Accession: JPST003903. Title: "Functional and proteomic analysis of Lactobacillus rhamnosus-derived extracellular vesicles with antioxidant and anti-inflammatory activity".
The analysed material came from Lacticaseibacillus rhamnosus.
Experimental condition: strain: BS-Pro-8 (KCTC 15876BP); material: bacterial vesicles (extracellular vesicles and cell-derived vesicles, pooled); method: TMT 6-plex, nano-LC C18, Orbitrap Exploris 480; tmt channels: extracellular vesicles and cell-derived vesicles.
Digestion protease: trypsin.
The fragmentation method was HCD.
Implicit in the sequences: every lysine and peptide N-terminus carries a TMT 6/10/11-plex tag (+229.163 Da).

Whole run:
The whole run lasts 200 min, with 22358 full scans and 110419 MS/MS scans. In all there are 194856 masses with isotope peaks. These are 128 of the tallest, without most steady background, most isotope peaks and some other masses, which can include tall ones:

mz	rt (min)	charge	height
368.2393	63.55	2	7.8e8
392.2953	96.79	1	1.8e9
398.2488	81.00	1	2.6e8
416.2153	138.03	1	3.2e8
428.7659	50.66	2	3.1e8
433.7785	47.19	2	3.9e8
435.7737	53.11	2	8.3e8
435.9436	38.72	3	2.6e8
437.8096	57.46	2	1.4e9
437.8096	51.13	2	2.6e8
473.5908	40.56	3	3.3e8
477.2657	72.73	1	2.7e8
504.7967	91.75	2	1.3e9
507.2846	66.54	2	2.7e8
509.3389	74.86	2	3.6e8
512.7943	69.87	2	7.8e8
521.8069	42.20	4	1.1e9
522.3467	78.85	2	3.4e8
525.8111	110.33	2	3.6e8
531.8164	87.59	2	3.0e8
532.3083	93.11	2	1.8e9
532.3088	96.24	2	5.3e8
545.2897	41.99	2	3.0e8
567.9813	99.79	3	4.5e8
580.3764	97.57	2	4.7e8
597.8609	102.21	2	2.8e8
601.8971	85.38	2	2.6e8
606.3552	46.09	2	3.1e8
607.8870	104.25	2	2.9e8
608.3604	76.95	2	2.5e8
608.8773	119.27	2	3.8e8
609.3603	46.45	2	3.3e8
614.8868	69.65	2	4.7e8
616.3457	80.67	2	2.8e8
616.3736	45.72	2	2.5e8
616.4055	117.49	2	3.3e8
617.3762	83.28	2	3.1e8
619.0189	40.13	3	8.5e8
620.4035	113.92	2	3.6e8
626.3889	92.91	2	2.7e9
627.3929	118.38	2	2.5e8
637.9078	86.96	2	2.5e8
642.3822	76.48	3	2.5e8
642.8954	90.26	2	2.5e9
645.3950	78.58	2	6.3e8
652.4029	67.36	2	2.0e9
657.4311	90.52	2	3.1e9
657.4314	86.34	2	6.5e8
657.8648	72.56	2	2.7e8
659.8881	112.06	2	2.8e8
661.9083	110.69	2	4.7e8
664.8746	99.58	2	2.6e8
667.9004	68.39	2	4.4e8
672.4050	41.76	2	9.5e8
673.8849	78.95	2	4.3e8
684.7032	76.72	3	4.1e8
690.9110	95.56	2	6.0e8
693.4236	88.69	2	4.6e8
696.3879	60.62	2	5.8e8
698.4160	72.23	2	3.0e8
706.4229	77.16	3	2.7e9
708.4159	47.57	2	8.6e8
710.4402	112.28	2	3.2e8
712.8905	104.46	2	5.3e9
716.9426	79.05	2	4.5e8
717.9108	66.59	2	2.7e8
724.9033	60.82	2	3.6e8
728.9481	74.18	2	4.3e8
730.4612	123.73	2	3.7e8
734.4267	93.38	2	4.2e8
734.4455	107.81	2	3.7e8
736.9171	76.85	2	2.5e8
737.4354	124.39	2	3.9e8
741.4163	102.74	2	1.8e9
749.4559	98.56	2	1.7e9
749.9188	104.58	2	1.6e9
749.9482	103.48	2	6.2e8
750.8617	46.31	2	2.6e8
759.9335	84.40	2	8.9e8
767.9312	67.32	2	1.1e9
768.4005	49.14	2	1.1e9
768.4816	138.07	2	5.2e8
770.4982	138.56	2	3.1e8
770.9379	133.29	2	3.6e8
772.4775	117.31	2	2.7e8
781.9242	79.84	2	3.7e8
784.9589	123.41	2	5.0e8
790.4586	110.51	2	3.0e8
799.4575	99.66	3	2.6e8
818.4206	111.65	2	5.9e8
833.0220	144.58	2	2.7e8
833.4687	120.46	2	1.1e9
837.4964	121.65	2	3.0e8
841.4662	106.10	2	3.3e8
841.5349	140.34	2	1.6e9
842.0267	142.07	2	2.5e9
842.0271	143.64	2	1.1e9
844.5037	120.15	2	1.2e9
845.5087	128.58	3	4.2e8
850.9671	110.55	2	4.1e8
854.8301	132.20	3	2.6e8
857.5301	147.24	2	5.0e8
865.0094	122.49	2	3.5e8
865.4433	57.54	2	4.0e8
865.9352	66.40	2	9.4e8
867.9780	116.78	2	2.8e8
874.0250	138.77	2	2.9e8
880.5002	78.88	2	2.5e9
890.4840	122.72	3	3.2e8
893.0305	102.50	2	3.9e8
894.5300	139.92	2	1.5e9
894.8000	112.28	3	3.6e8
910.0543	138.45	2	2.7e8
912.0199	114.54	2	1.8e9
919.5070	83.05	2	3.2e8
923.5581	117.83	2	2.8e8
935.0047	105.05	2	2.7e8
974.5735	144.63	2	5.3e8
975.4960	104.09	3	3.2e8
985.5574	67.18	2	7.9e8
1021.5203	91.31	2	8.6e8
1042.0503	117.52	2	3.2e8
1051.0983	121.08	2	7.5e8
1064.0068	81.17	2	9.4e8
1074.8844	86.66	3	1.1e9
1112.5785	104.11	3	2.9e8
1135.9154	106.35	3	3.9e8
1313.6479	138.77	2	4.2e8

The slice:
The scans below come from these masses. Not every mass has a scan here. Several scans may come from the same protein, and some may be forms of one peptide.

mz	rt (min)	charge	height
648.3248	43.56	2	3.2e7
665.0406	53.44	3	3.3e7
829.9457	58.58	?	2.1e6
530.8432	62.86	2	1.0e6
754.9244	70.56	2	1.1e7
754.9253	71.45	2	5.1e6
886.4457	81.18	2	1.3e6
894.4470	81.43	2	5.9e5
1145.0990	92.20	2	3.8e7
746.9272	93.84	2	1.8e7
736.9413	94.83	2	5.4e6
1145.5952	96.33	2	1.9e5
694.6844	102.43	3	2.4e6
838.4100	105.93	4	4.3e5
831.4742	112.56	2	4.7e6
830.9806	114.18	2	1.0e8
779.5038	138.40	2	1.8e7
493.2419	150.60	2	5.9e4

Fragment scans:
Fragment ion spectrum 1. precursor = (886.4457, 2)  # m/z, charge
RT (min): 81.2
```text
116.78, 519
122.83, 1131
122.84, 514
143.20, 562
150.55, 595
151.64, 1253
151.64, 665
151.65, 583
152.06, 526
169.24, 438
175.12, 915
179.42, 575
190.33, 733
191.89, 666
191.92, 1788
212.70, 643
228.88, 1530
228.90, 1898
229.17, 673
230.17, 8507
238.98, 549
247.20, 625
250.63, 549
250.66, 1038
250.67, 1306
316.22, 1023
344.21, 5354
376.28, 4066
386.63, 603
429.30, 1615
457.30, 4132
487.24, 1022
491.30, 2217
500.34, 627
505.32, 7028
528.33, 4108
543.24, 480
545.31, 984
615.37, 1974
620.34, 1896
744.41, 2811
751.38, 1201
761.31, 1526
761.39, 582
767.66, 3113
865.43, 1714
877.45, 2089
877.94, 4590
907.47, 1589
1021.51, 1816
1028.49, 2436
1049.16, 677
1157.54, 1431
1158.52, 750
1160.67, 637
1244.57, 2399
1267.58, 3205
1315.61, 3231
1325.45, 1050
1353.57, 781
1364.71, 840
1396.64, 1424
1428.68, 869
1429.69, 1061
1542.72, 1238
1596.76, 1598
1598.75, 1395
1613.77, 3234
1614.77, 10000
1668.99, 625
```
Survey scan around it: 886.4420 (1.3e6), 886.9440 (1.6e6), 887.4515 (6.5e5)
Interpreted peaks: 376.28 (y1); 505.32 (y2); 620.34 (y3); 751.38 (y4); 865.43 (y5); 1028.49 (y6); 1157.54 (y7); 1244.57 (y8); 1315.61 (y9); 1428.68 (y10); 344.21 (b1); 457.30 (b2); 528.33 (b3); 615.37 (b4); 744.41 (b5); 907.47 (b6); 1021.51 (b7); 1267.58 (b9); 1396.64 (b10); 316.22 (a1); 429.30 (a2); 500.34 (a3); 877.45 (p-H2O++); 877.94 (p-NH3++); 230.17 (whole tag); 1429.69 (y10 isotope)
Leading candidate: NLASEYNMDEK, probability 90%
Protein: Trigger factor (tig, A0AAP8LX14)

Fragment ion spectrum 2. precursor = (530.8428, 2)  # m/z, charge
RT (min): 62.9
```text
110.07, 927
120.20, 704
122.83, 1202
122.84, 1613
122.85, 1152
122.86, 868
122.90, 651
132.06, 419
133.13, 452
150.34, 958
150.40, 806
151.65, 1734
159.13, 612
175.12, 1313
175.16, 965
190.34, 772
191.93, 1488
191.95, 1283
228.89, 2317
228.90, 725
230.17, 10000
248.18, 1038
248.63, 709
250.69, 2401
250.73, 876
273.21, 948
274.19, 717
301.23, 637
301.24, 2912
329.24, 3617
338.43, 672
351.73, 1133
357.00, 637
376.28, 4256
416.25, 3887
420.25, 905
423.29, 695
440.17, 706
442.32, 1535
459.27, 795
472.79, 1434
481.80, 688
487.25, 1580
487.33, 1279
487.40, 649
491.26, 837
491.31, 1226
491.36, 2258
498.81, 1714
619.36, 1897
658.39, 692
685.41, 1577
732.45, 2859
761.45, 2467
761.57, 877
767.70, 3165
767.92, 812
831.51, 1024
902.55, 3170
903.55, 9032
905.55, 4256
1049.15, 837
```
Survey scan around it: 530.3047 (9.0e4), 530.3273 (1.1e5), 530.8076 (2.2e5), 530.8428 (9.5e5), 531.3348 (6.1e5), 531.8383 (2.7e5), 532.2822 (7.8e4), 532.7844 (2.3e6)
Interpreted peaks: no ion series assigned
Leading candidate: not identified

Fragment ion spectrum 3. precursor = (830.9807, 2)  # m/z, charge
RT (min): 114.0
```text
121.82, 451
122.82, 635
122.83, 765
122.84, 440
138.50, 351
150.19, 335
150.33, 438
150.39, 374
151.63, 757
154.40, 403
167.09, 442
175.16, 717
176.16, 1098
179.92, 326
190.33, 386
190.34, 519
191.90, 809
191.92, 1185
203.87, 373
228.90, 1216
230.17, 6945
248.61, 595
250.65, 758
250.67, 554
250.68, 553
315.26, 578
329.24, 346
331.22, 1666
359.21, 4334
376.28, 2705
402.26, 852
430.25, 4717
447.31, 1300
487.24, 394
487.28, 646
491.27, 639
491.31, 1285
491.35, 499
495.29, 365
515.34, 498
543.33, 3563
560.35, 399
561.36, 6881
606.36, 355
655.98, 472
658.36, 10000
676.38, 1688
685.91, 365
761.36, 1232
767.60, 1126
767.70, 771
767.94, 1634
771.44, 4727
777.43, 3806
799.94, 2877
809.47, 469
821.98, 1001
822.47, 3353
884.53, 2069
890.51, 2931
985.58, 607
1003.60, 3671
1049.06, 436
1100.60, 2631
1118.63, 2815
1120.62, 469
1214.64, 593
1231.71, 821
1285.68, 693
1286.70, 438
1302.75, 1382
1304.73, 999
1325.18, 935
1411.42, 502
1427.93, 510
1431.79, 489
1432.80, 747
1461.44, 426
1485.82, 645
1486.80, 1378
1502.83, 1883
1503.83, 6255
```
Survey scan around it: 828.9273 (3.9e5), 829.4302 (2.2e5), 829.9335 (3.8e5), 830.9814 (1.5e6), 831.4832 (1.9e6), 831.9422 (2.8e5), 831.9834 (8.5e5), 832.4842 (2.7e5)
Interpreted peaks: 376.28 (y1); 447.31 (y2); 561.36 (y3); 676.38 (y4); 777.43 (y5); 890.51 (y6); 1003.60 (y7); 1118.63 (y8); 1231.71 (y9); 1302.75 (y10); 359.21 (b1); 430.25 (b2); 543.33 (b3); 658.36 (b4); 771.44 (b5); 884.53 (b6); 985.58 (b7); 1100.60 (b8); 1214.64 (b9); 1285.68 (b10); 331.22 (a1); 402.26 (a2); 515.34 (a3); 821.98 (p-H2O++); 822.47 (p-NH3++); 230.17 (whole tag)
Leading candidate: EAIDIITDNAK, probability 99%
Protein: Trigger factor (tig, A0AAP8LX14)

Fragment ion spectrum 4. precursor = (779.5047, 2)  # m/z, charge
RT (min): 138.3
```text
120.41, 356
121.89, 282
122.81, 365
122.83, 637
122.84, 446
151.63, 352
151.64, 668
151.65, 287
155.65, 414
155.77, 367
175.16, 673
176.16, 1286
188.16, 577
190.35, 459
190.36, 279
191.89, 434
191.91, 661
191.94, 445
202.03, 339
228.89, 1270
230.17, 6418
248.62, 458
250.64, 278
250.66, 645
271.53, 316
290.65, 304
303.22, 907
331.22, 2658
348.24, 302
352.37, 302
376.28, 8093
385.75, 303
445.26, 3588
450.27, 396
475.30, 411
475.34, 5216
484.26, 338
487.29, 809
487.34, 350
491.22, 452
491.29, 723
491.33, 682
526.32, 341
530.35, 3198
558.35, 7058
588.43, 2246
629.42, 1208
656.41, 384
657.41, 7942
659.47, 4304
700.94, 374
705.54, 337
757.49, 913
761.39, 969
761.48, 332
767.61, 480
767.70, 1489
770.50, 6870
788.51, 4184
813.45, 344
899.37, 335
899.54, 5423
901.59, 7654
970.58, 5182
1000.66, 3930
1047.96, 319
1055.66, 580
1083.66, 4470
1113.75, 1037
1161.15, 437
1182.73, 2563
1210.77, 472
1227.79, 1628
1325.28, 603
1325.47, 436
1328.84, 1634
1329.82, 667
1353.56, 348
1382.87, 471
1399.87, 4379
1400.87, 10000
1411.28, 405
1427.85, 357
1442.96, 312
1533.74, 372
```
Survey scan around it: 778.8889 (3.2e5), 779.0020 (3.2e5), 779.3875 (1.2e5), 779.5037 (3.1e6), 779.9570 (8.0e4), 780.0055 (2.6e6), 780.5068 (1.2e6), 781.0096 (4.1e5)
Interpreted peaks: 376.28 (y1); 475.34 (y2); 588.43 (y3); 659.47 (y4); 788.51 (y5); 901.59 (y6); 1000.66 (y7); 1113.75 (y8); 1227.79 (y9); 331.22 (b1); 445.26 (b2); 558.35 (b3); 657.41 (b4); 770.50 (b5); 899.54 (b6); 970.58 (b7); 1083.66 (b8); 1182.73 (b9); 385.75 (y5-H2O++); 1210.77 (y9-NH3); 303.22 (a1); 530.35 (a3); 629.42 (a4); 1055.66 (a8); 230.17 (whole tag)
Leading candidate: TNLVLEAIVK, probability 99%
Protein: Trigger factor (tig, A0AAP8LX14)

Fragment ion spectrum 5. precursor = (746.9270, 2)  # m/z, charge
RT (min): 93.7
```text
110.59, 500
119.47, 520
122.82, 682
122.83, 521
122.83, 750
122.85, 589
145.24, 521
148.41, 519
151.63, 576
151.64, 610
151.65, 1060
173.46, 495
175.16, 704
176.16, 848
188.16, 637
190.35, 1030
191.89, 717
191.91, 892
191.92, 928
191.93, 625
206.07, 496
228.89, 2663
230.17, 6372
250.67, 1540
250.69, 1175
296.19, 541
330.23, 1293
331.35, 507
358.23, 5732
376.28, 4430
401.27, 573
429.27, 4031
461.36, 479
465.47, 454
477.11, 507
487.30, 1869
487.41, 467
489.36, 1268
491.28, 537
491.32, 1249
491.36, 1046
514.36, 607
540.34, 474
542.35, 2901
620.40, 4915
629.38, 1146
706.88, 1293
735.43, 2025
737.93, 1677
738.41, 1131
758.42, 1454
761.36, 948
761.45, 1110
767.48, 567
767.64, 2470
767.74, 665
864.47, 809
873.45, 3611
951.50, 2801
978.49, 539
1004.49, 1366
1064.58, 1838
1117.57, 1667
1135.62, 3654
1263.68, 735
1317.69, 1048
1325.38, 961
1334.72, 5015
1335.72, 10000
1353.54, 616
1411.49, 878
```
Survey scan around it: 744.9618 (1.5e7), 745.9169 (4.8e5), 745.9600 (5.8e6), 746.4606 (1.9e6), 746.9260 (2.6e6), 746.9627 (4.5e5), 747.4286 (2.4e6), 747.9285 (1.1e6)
Interpreted peaks: 376.28 (y1); 489.36 (y2); 620.40 (y3); 735.43 (y4); 864.47 (y5); 951.50 (y6); 1064.58 (y7); 1135.62 (y8); 358.23 (b1); 429.27 (b2); 542.35 (b3); 629.38 (b4); 758.42 (b5); 873.45 (b6); 1004.49 (b7); 1117.57 (b8); 330.23 (a1); 401.27 (a2); 514.36 (a3); 738.41 (p-NH3++); 230.17 (whole tag)
Leading candidate: QALSEDMLK, probability 99%
Protein: Trigger factor (tig, A0AAP8LX14)

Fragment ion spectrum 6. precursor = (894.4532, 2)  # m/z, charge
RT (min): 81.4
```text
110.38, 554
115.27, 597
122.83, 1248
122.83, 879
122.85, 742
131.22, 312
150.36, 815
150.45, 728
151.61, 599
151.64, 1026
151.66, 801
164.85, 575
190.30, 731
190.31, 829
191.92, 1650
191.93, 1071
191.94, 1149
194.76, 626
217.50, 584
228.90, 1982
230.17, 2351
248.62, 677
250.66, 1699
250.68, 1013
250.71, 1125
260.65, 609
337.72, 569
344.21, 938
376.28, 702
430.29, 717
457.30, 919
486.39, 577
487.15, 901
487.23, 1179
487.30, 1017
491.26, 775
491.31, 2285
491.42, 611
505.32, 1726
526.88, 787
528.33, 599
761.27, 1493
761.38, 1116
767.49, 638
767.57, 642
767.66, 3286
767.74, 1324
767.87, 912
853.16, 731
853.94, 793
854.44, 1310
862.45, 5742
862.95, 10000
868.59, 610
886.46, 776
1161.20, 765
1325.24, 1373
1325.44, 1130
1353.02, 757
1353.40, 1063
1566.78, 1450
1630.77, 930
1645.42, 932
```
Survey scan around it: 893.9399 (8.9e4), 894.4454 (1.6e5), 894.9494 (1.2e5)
Against scan 1, the neutral mass is about 16.02 Da heavier. Shared peaks include scan 1's b1, b2, b3, y1 and y2.
Interpreted peaks: 376.28 (y1); 505.32 (y2); 344.21 (b1); 457.30 (b2); 528.33 (b3); 862.45 (p-CH4SO++); 230.17 (whole tag); 862.95 (p-CH4SO++ isotope)
Leading candidate: NLASEYNM(ox)DEK, probability 90%
Protein: Trigger factor (tig, A0AAP8LX14)

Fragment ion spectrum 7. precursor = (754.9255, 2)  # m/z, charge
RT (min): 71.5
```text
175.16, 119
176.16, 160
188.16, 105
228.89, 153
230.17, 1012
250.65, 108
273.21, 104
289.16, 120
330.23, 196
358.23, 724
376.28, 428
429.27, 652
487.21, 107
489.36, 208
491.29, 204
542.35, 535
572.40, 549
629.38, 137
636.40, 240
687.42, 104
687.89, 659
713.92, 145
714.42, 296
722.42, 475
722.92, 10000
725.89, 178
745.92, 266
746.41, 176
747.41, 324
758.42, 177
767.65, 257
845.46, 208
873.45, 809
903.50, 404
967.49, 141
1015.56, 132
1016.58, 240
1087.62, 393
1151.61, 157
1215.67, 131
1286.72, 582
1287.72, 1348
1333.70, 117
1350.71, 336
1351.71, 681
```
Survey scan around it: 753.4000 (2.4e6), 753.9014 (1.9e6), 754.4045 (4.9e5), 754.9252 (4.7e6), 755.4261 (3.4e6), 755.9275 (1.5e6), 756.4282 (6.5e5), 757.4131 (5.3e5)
Compared with scan 5, this peptide measures about 16.00 Da heavier. Shared peaks include scan 5's b1, b2, b3, b4, b5, b6, y1 and y2. Moved by the same mass: that scan's y3 to 636.40, y6 to 967.49, y8 to 1151.61.
Interpreted peaks: 376.28 (y1); 489.36 (y2); 636.40 (y3); 967.49 (y6); 1151.61 (y8); 358.23 (b1); 429.27 (b2); 542.35 (b3); 629.38 (b4); 758.42 (b5); 873.45 (b6); 572.40 (y3-CH4SO); 687.42 (y4-CH4SO); 903.50 (y6-CH4SO); 1016.58 (y7-CH4SO); 1087.62 (y8-CH4SO); 330.23 (a1); 845.46 (a6); 722.92 (p-CH4SO++); 745.92 (p-H2O++); 746.41 (p-NH3++); 230.17 (whole tag)
Leading candidate: QALSEDM(ox)LK, probability 99%
Protein: Trigger factor (tig, A0AAP8LX14)

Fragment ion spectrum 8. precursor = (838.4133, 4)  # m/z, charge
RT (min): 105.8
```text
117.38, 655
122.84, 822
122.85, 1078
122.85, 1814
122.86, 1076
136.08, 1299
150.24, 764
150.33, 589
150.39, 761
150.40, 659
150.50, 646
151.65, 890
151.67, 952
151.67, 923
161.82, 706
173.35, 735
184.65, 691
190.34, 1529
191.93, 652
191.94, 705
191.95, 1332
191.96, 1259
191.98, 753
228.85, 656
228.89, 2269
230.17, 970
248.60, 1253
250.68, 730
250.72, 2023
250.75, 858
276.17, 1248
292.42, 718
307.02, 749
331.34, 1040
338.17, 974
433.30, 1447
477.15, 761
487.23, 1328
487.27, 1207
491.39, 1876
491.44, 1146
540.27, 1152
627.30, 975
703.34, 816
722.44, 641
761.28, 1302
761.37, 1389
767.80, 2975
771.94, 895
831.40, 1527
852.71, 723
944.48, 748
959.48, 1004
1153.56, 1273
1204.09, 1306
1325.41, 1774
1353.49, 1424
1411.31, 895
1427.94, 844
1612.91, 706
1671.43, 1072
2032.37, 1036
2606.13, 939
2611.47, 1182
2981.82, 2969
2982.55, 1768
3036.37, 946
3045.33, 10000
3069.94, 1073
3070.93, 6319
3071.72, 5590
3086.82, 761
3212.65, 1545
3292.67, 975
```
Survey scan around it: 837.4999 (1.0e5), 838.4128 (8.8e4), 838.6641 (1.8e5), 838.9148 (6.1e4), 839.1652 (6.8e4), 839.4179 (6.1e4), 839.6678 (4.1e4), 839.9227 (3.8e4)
Interpreted peaks: 276.17 (y2); 959.48 (y14++); 1153.56 (y18++); 1204.09 (y19++); 540.27 (b2); 703.34 (b3); 831.40 (b4); 944.48 (b5); 136.08 (Imm-Y); 230.17 (whole tag)
Leading candidate: M(ox)YYQLTGTTEEDLHKQFEADAETR, probability 90%
Protein: Trigger factor (tig, A0AAP8LX14)

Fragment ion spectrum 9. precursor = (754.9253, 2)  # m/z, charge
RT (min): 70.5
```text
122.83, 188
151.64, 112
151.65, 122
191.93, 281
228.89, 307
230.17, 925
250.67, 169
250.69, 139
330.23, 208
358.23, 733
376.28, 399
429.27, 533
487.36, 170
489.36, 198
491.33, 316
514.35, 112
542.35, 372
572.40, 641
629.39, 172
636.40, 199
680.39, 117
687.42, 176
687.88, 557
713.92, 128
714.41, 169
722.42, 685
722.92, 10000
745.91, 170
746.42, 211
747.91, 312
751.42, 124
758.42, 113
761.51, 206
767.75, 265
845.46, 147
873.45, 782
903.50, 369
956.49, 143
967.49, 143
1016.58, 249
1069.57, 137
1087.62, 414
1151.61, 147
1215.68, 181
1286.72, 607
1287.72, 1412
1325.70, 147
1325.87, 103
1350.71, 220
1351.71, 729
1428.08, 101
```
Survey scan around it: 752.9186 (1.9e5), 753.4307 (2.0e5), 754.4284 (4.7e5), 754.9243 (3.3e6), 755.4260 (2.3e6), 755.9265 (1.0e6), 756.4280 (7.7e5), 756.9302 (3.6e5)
Same precursor as scan 7. Recurring here: that scan's b4, b5, b6, y1, y2, y3, y6 and y8.
Interpreted peaks: 376.28 (y1); 489.36 (y2); 636.40 (y3); 751.42 (y4); 967.49 (y6); 1151.61 (y8); 358.23 (b1); 429.27 (b2); 542.35 (b3); 629.39 (b4); 758.42 (b5); 873.45 (b6); 572.40 (y3-CH4SO); 687.42 (y4-CH4SO); 903.50 (y6-CH4SO); 1016.58 (y7-CH4SO); 1087.62 (y8-CH4SO); 956.49 (b7-CH4SO); 1069.57 (b8-CH4SO); 330.23 (a1); 514.35 (a3); 845.46 (a6); 722.92 (p-CH4SO++); 745.91 (p-H2O++); 230.17 (whole tag); 746.42 (p-H2O++ isotope)
Leading candidate: QALSEDM(ox)LK, probability 99%
Protein: Trigger factor (tig, A0AAP8LX14)

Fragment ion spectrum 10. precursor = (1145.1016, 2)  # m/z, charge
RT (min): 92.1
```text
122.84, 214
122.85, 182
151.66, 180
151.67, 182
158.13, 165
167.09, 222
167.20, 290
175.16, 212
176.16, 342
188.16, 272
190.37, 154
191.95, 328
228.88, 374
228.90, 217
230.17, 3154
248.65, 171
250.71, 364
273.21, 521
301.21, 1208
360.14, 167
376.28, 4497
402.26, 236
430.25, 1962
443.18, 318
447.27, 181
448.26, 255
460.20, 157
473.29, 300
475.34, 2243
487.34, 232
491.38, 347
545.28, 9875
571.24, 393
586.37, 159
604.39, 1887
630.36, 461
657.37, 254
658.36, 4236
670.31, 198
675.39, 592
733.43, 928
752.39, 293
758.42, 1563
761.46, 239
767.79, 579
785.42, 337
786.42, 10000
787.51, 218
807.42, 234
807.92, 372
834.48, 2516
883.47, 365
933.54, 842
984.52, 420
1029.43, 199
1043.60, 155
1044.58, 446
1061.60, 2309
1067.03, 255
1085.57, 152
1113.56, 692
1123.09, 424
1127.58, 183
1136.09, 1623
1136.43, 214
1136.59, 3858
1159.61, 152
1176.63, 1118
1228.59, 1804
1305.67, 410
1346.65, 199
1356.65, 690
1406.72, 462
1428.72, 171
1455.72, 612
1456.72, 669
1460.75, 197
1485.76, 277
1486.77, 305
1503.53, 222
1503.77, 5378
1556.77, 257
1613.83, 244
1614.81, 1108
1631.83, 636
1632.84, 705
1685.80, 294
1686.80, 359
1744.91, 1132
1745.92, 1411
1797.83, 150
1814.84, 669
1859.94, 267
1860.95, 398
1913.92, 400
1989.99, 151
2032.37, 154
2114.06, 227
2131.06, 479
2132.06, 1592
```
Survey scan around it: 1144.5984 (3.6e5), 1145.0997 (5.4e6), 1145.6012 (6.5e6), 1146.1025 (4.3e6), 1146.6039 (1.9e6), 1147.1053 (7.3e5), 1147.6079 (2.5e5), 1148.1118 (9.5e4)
Interpreted peaks: 376.28 (y1); 475.34 (y2); 604.39 (y3); 733.43 (y4); 834.48 (y5); 933.54 (y6); 1061.60 (y7); 1176.63 (y8); 1305.67 (y9); 1406.72 (y10); 1503.77 (y11); 752.39 (y11++); 1631.83 (y12); 1744.91 (y13); 1859.94 (y14); 301.21 (b1); 430.25 (b2); 545.28 (b3); 658.36 (b4); 786.42 (b5); 883.47 (b6); 984.52 (b7); 1113.56 (b8); 1228.59 (b9); 1356.65 (b10); 1455.72 (b11); 1556.77 (b12); 1685.80 (b13); 1814.84 (b14); 1913.92 (b15); 586.37 (y3-H2O); 1043.60 (y7-H2O); 1044.58 (y7-NH3); 1159.61 (y8-NH3); 1485.76 (y11-H2O); 1613.83 (y12-H2O); 1614.81 (y12-NH3); 807.42 (y12-H2O++); 1797.83 (b14-NH3); 273.21 (a1); 402.26 (a2); 630.36 (a4); 758.42 (a5); 1085.57 (a8); 1136.09 (p-H2O++); 1136.59 (p-NH3++); 360.14 (int TEE); 443.18 (int PTED); 571.24 (int PTEDQ); 670.31 (int PTEDQV); 230.17 (whole tag); 807.92 (y12-H2O++ isotope); 1456.72 (b11 isotope); 1486.77 (y11-H2O isotope); 1632.84 (y12 isotope); 1686.80 (b13 isotope); 1745.92 (y13 isotope); 1860.95 (y14 isotope)
Leading candidate: AEDIQPTEDQVTEEVK, probability 99%
Protein: Trigger factor (tig, A0AAP8LX14)

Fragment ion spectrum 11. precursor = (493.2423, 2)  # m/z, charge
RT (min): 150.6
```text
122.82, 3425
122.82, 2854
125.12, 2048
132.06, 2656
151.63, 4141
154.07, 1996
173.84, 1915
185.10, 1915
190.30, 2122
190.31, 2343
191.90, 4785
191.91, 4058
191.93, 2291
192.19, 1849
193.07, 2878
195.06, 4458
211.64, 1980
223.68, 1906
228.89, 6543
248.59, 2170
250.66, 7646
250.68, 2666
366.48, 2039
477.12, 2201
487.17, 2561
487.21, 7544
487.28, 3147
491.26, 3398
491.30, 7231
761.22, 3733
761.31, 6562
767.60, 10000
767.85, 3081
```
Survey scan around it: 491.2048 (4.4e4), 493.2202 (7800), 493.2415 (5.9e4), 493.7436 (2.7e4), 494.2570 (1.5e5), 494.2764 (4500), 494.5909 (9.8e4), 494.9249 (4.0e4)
Interpreted peaks: no ion series assigned
Leading candidate: no peptide assigned

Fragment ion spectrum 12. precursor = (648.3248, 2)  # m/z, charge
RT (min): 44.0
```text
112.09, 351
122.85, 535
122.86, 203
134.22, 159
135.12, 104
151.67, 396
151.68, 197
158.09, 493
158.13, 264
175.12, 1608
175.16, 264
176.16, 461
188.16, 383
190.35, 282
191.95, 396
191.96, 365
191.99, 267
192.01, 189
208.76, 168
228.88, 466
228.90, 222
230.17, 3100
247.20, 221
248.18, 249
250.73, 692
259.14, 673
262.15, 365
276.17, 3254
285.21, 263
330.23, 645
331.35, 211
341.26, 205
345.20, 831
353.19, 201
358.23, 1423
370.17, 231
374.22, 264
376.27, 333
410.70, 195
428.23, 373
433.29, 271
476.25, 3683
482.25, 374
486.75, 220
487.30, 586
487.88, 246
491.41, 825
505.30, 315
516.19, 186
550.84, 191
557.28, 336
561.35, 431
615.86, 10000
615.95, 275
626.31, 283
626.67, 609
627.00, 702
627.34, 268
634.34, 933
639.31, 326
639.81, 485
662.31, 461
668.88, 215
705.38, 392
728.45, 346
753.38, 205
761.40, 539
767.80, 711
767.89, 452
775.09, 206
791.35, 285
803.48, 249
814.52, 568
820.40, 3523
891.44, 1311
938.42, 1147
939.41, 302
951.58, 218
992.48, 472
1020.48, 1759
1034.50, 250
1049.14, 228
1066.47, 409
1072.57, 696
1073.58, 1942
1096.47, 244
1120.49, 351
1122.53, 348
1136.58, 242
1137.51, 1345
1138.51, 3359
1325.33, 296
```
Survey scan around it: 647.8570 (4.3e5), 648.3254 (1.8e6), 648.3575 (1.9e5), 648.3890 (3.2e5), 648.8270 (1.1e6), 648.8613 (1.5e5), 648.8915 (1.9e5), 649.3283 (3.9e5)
Interpreted peaks: 175.12 (y1); 276.17 (y2); 476.25 (y4); 662.31 (y6); 791.35 (y7); 938.42 (y8); 358.23 (b1); 505.30 (b2); 634.34 (b3); 705.38 (b4); 820.40 (b5); 891.44 (b6); 1020.48 (b7); 158.09 (y1-NH3); 259.14 (y2-NH3); 330.23 (a1); 992.48 (a7); 639.81 (p-NH3++); 112.09 (Imm-R-NH3); 230.17 (whole tag)
Leading candidate: QFEADAETR, probability 99%
Protein: Trigger factor (tig, A0AAP8LX14)

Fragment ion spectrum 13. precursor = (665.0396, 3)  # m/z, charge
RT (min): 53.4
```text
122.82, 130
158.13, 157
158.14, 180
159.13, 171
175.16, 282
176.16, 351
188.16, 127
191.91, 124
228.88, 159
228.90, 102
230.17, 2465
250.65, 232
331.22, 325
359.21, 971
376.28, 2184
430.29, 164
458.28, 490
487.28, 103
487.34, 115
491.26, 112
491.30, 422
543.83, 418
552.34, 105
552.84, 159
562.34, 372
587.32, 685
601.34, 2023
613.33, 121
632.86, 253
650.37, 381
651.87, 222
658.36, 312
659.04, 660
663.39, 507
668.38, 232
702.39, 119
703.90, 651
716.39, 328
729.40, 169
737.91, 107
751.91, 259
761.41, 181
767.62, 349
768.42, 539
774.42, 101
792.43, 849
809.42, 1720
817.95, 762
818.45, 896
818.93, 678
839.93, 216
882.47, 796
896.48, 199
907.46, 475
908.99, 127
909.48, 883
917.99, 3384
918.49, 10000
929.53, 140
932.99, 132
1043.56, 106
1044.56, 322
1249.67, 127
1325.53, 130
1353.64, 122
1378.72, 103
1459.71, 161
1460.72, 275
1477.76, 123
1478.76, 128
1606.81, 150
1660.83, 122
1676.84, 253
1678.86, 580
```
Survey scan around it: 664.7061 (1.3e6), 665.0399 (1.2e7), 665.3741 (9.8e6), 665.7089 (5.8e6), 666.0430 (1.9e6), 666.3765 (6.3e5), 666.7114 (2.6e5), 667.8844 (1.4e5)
Interpreted peaks: 376.28 (y1); 491.30 (y2); 562.34 (y3); 663.39 (y4); 792.43 (y5); 907.46 (y6); 632.86 (y7++); 668.38 (y8++); 703.90 (y9++); 768.42 (y10++); 817.95 (y11++); 359.21 (b1); 458.28 (b2); 587.32 (b3); 658.36 (b4); 729.40 (b5); 543.83 (b6++); 601.34 (b7++); 716.39 (b9++); 751.91 (b10++); 809.42 (b11++); 774.42 (y5-H2O); 331.22 (a1); 430.29 (a2); 659.04 (p-H2O+++); 230.17 (whole tag)
Leading candidate: EVEAAKDETADK, probability 99%
Protein: Trigger factor (tig, A0AAP8LX14)

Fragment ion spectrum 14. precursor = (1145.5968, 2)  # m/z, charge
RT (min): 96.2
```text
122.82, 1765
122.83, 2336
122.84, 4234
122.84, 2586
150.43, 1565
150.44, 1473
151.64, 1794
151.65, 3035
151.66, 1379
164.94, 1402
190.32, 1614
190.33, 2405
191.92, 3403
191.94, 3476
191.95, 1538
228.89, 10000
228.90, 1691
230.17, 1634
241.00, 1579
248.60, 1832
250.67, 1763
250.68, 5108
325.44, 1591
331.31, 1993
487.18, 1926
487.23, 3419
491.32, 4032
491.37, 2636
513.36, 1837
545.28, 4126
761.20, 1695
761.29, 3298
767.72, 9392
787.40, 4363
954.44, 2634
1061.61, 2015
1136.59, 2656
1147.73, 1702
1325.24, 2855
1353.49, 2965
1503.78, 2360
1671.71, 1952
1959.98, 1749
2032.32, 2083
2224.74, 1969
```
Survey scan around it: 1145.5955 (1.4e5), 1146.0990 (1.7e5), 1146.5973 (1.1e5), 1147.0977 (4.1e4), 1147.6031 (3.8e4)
Interpreted peaks: 1061.61 (y7); 1503.78 (y11); 545.28 (b3); 787.40 (b5); 1136.59 (p-H2O++); 230.17 (whole tag)
Leading candidate: AEDIQ(deam)PTEDQVTEEVK, probability 45%
Protein: Trigger factor (tig, A0AAP8LX14), if the peptide is right

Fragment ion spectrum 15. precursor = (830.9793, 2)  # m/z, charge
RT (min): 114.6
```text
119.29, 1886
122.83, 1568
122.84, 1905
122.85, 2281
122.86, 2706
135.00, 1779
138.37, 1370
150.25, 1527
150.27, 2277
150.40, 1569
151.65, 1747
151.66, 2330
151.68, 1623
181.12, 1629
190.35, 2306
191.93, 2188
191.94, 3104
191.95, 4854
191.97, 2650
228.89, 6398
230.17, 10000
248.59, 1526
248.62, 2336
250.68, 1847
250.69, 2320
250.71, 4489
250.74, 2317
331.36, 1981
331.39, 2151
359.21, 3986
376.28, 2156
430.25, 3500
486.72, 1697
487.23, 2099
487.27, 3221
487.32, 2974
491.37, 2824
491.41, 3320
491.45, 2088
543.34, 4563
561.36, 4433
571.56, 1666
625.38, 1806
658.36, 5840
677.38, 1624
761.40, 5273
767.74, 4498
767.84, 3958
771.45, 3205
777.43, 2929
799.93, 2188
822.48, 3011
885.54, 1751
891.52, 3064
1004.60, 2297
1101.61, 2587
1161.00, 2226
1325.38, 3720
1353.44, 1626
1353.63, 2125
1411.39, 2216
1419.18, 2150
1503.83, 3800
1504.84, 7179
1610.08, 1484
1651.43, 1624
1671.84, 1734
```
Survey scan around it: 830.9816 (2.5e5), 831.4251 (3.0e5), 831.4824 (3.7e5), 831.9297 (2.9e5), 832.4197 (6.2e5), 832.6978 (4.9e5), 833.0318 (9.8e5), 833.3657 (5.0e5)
The same precursor as scan 3. The peaks in common include scan 3's b1, b2, b3, b4, b5, y1, y3 and y5.
Interpreted peaks: 376.28 (y1); 561.36 (y3); 777.43 (y5); 359.21 (b1); 430.25 (b2); 543.34 (b3); 658.36 (b4); 771.45 (b5); 1101.61 (y8-NH3); 822.48 (p-NH3++); 230.17 (whole tag)
Leading candidate: EAIDIITDNAK, probability 99%
Protein: Trigger factor (tig, A0AAP8LX14)

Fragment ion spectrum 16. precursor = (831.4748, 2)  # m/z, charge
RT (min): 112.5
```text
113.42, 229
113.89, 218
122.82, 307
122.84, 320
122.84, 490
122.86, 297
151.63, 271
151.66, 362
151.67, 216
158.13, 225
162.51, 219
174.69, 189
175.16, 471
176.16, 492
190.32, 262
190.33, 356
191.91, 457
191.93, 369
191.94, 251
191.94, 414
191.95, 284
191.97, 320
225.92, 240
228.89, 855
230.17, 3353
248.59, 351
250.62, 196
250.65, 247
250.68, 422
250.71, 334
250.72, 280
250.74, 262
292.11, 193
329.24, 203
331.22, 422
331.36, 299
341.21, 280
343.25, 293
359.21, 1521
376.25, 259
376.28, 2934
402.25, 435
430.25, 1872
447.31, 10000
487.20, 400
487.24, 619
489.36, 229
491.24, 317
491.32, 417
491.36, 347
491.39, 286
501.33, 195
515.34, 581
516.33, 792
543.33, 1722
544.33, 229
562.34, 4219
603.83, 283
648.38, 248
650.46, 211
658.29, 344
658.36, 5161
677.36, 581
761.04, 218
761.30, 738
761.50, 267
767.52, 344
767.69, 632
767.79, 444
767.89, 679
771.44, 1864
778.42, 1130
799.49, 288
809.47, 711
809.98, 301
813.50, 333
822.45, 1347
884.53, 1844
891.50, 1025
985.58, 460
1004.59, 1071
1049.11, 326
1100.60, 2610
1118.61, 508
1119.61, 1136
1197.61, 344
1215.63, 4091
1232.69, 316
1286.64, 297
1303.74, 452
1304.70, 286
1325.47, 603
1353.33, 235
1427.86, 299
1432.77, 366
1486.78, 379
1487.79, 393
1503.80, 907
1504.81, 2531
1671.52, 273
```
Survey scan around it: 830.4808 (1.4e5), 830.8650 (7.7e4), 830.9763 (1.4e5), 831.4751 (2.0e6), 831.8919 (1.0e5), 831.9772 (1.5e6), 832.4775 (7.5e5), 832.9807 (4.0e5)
Against scan 3, this peptide measures about 0.99 Da heavier. Recurring here: scan 3's b3, b4, b5, b6, b7, b8, y1 and y2. Moved by the same mass: that scan's b9 to 1215.63, y3 to 562.34, y4 to 677.36, y5 to 778.42, y6 to 891.50.
Interpreted peaks: 376.28 (y1); 447.31 (y2); 562.34 (y3); 677.36 (y4); 778.42 (y5); 891.50 (y6); 1004.59 (y7); 1119.61 (y8); 1232.69 (y9); 1303.74 (y10); 359.21 (b1); 430.25 (b2); 543.33 (b3); 658.36 (b4); 771.44 (b5); 884.53 (b6); 985.58 (b7); 1100.60 (b8); 1215.63 (b9); 544.33 (y3-H2O); 1197.61 (b9-H2O); 331.22 (a1); 402.25 (a2); 515.34 (a3); 230.17 (whole tag)
Leading candidate: EAIDIITDN(deam)AK, probability 99%
Protein: Trigger factor (tig, A0AAP8LX14)

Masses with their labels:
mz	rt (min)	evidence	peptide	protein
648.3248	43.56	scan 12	QFEADAETR	tig
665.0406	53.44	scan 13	EVEAAKDETADK	tig
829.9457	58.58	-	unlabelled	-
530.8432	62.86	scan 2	unlabelled	-
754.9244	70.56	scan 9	QALSEDM(ox)LK	tig
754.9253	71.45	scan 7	QALSEDM(ox)LK	tig
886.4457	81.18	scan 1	NLASEYNMDEK	tig
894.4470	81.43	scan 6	NLASEYNM(ox)DEK	tig
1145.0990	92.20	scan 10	AEDIQPTEDQVTEEVK	tig
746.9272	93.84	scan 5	QALSEDMLK	tig
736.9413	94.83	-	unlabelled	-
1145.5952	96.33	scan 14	AEDIQ(deam)PTEDQVTEEVK (only a guess)	tig, if the peptide is right
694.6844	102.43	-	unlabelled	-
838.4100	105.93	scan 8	M(ox)YYQLTGTTEEDLHKQFEADAETR	tig
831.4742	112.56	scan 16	EAIDIITDN(deam)AK	tig
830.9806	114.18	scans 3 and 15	EAIDIITDNAK	tig
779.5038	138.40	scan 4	TNLVLEAIVK	tig
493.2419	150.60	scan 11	unlabelled	-

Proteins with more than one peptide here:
- Scans 1, 3, 4, 5, 6, 7, 8, 9, 10, 12, 13, 15 and 16: 8 peptides of Trigger factor (tig, A0AAP8LX14). These scans cover residues 334-357, 360-396, 400-408 and 415-437 of its 446 residues. Scan 14 may belong here too.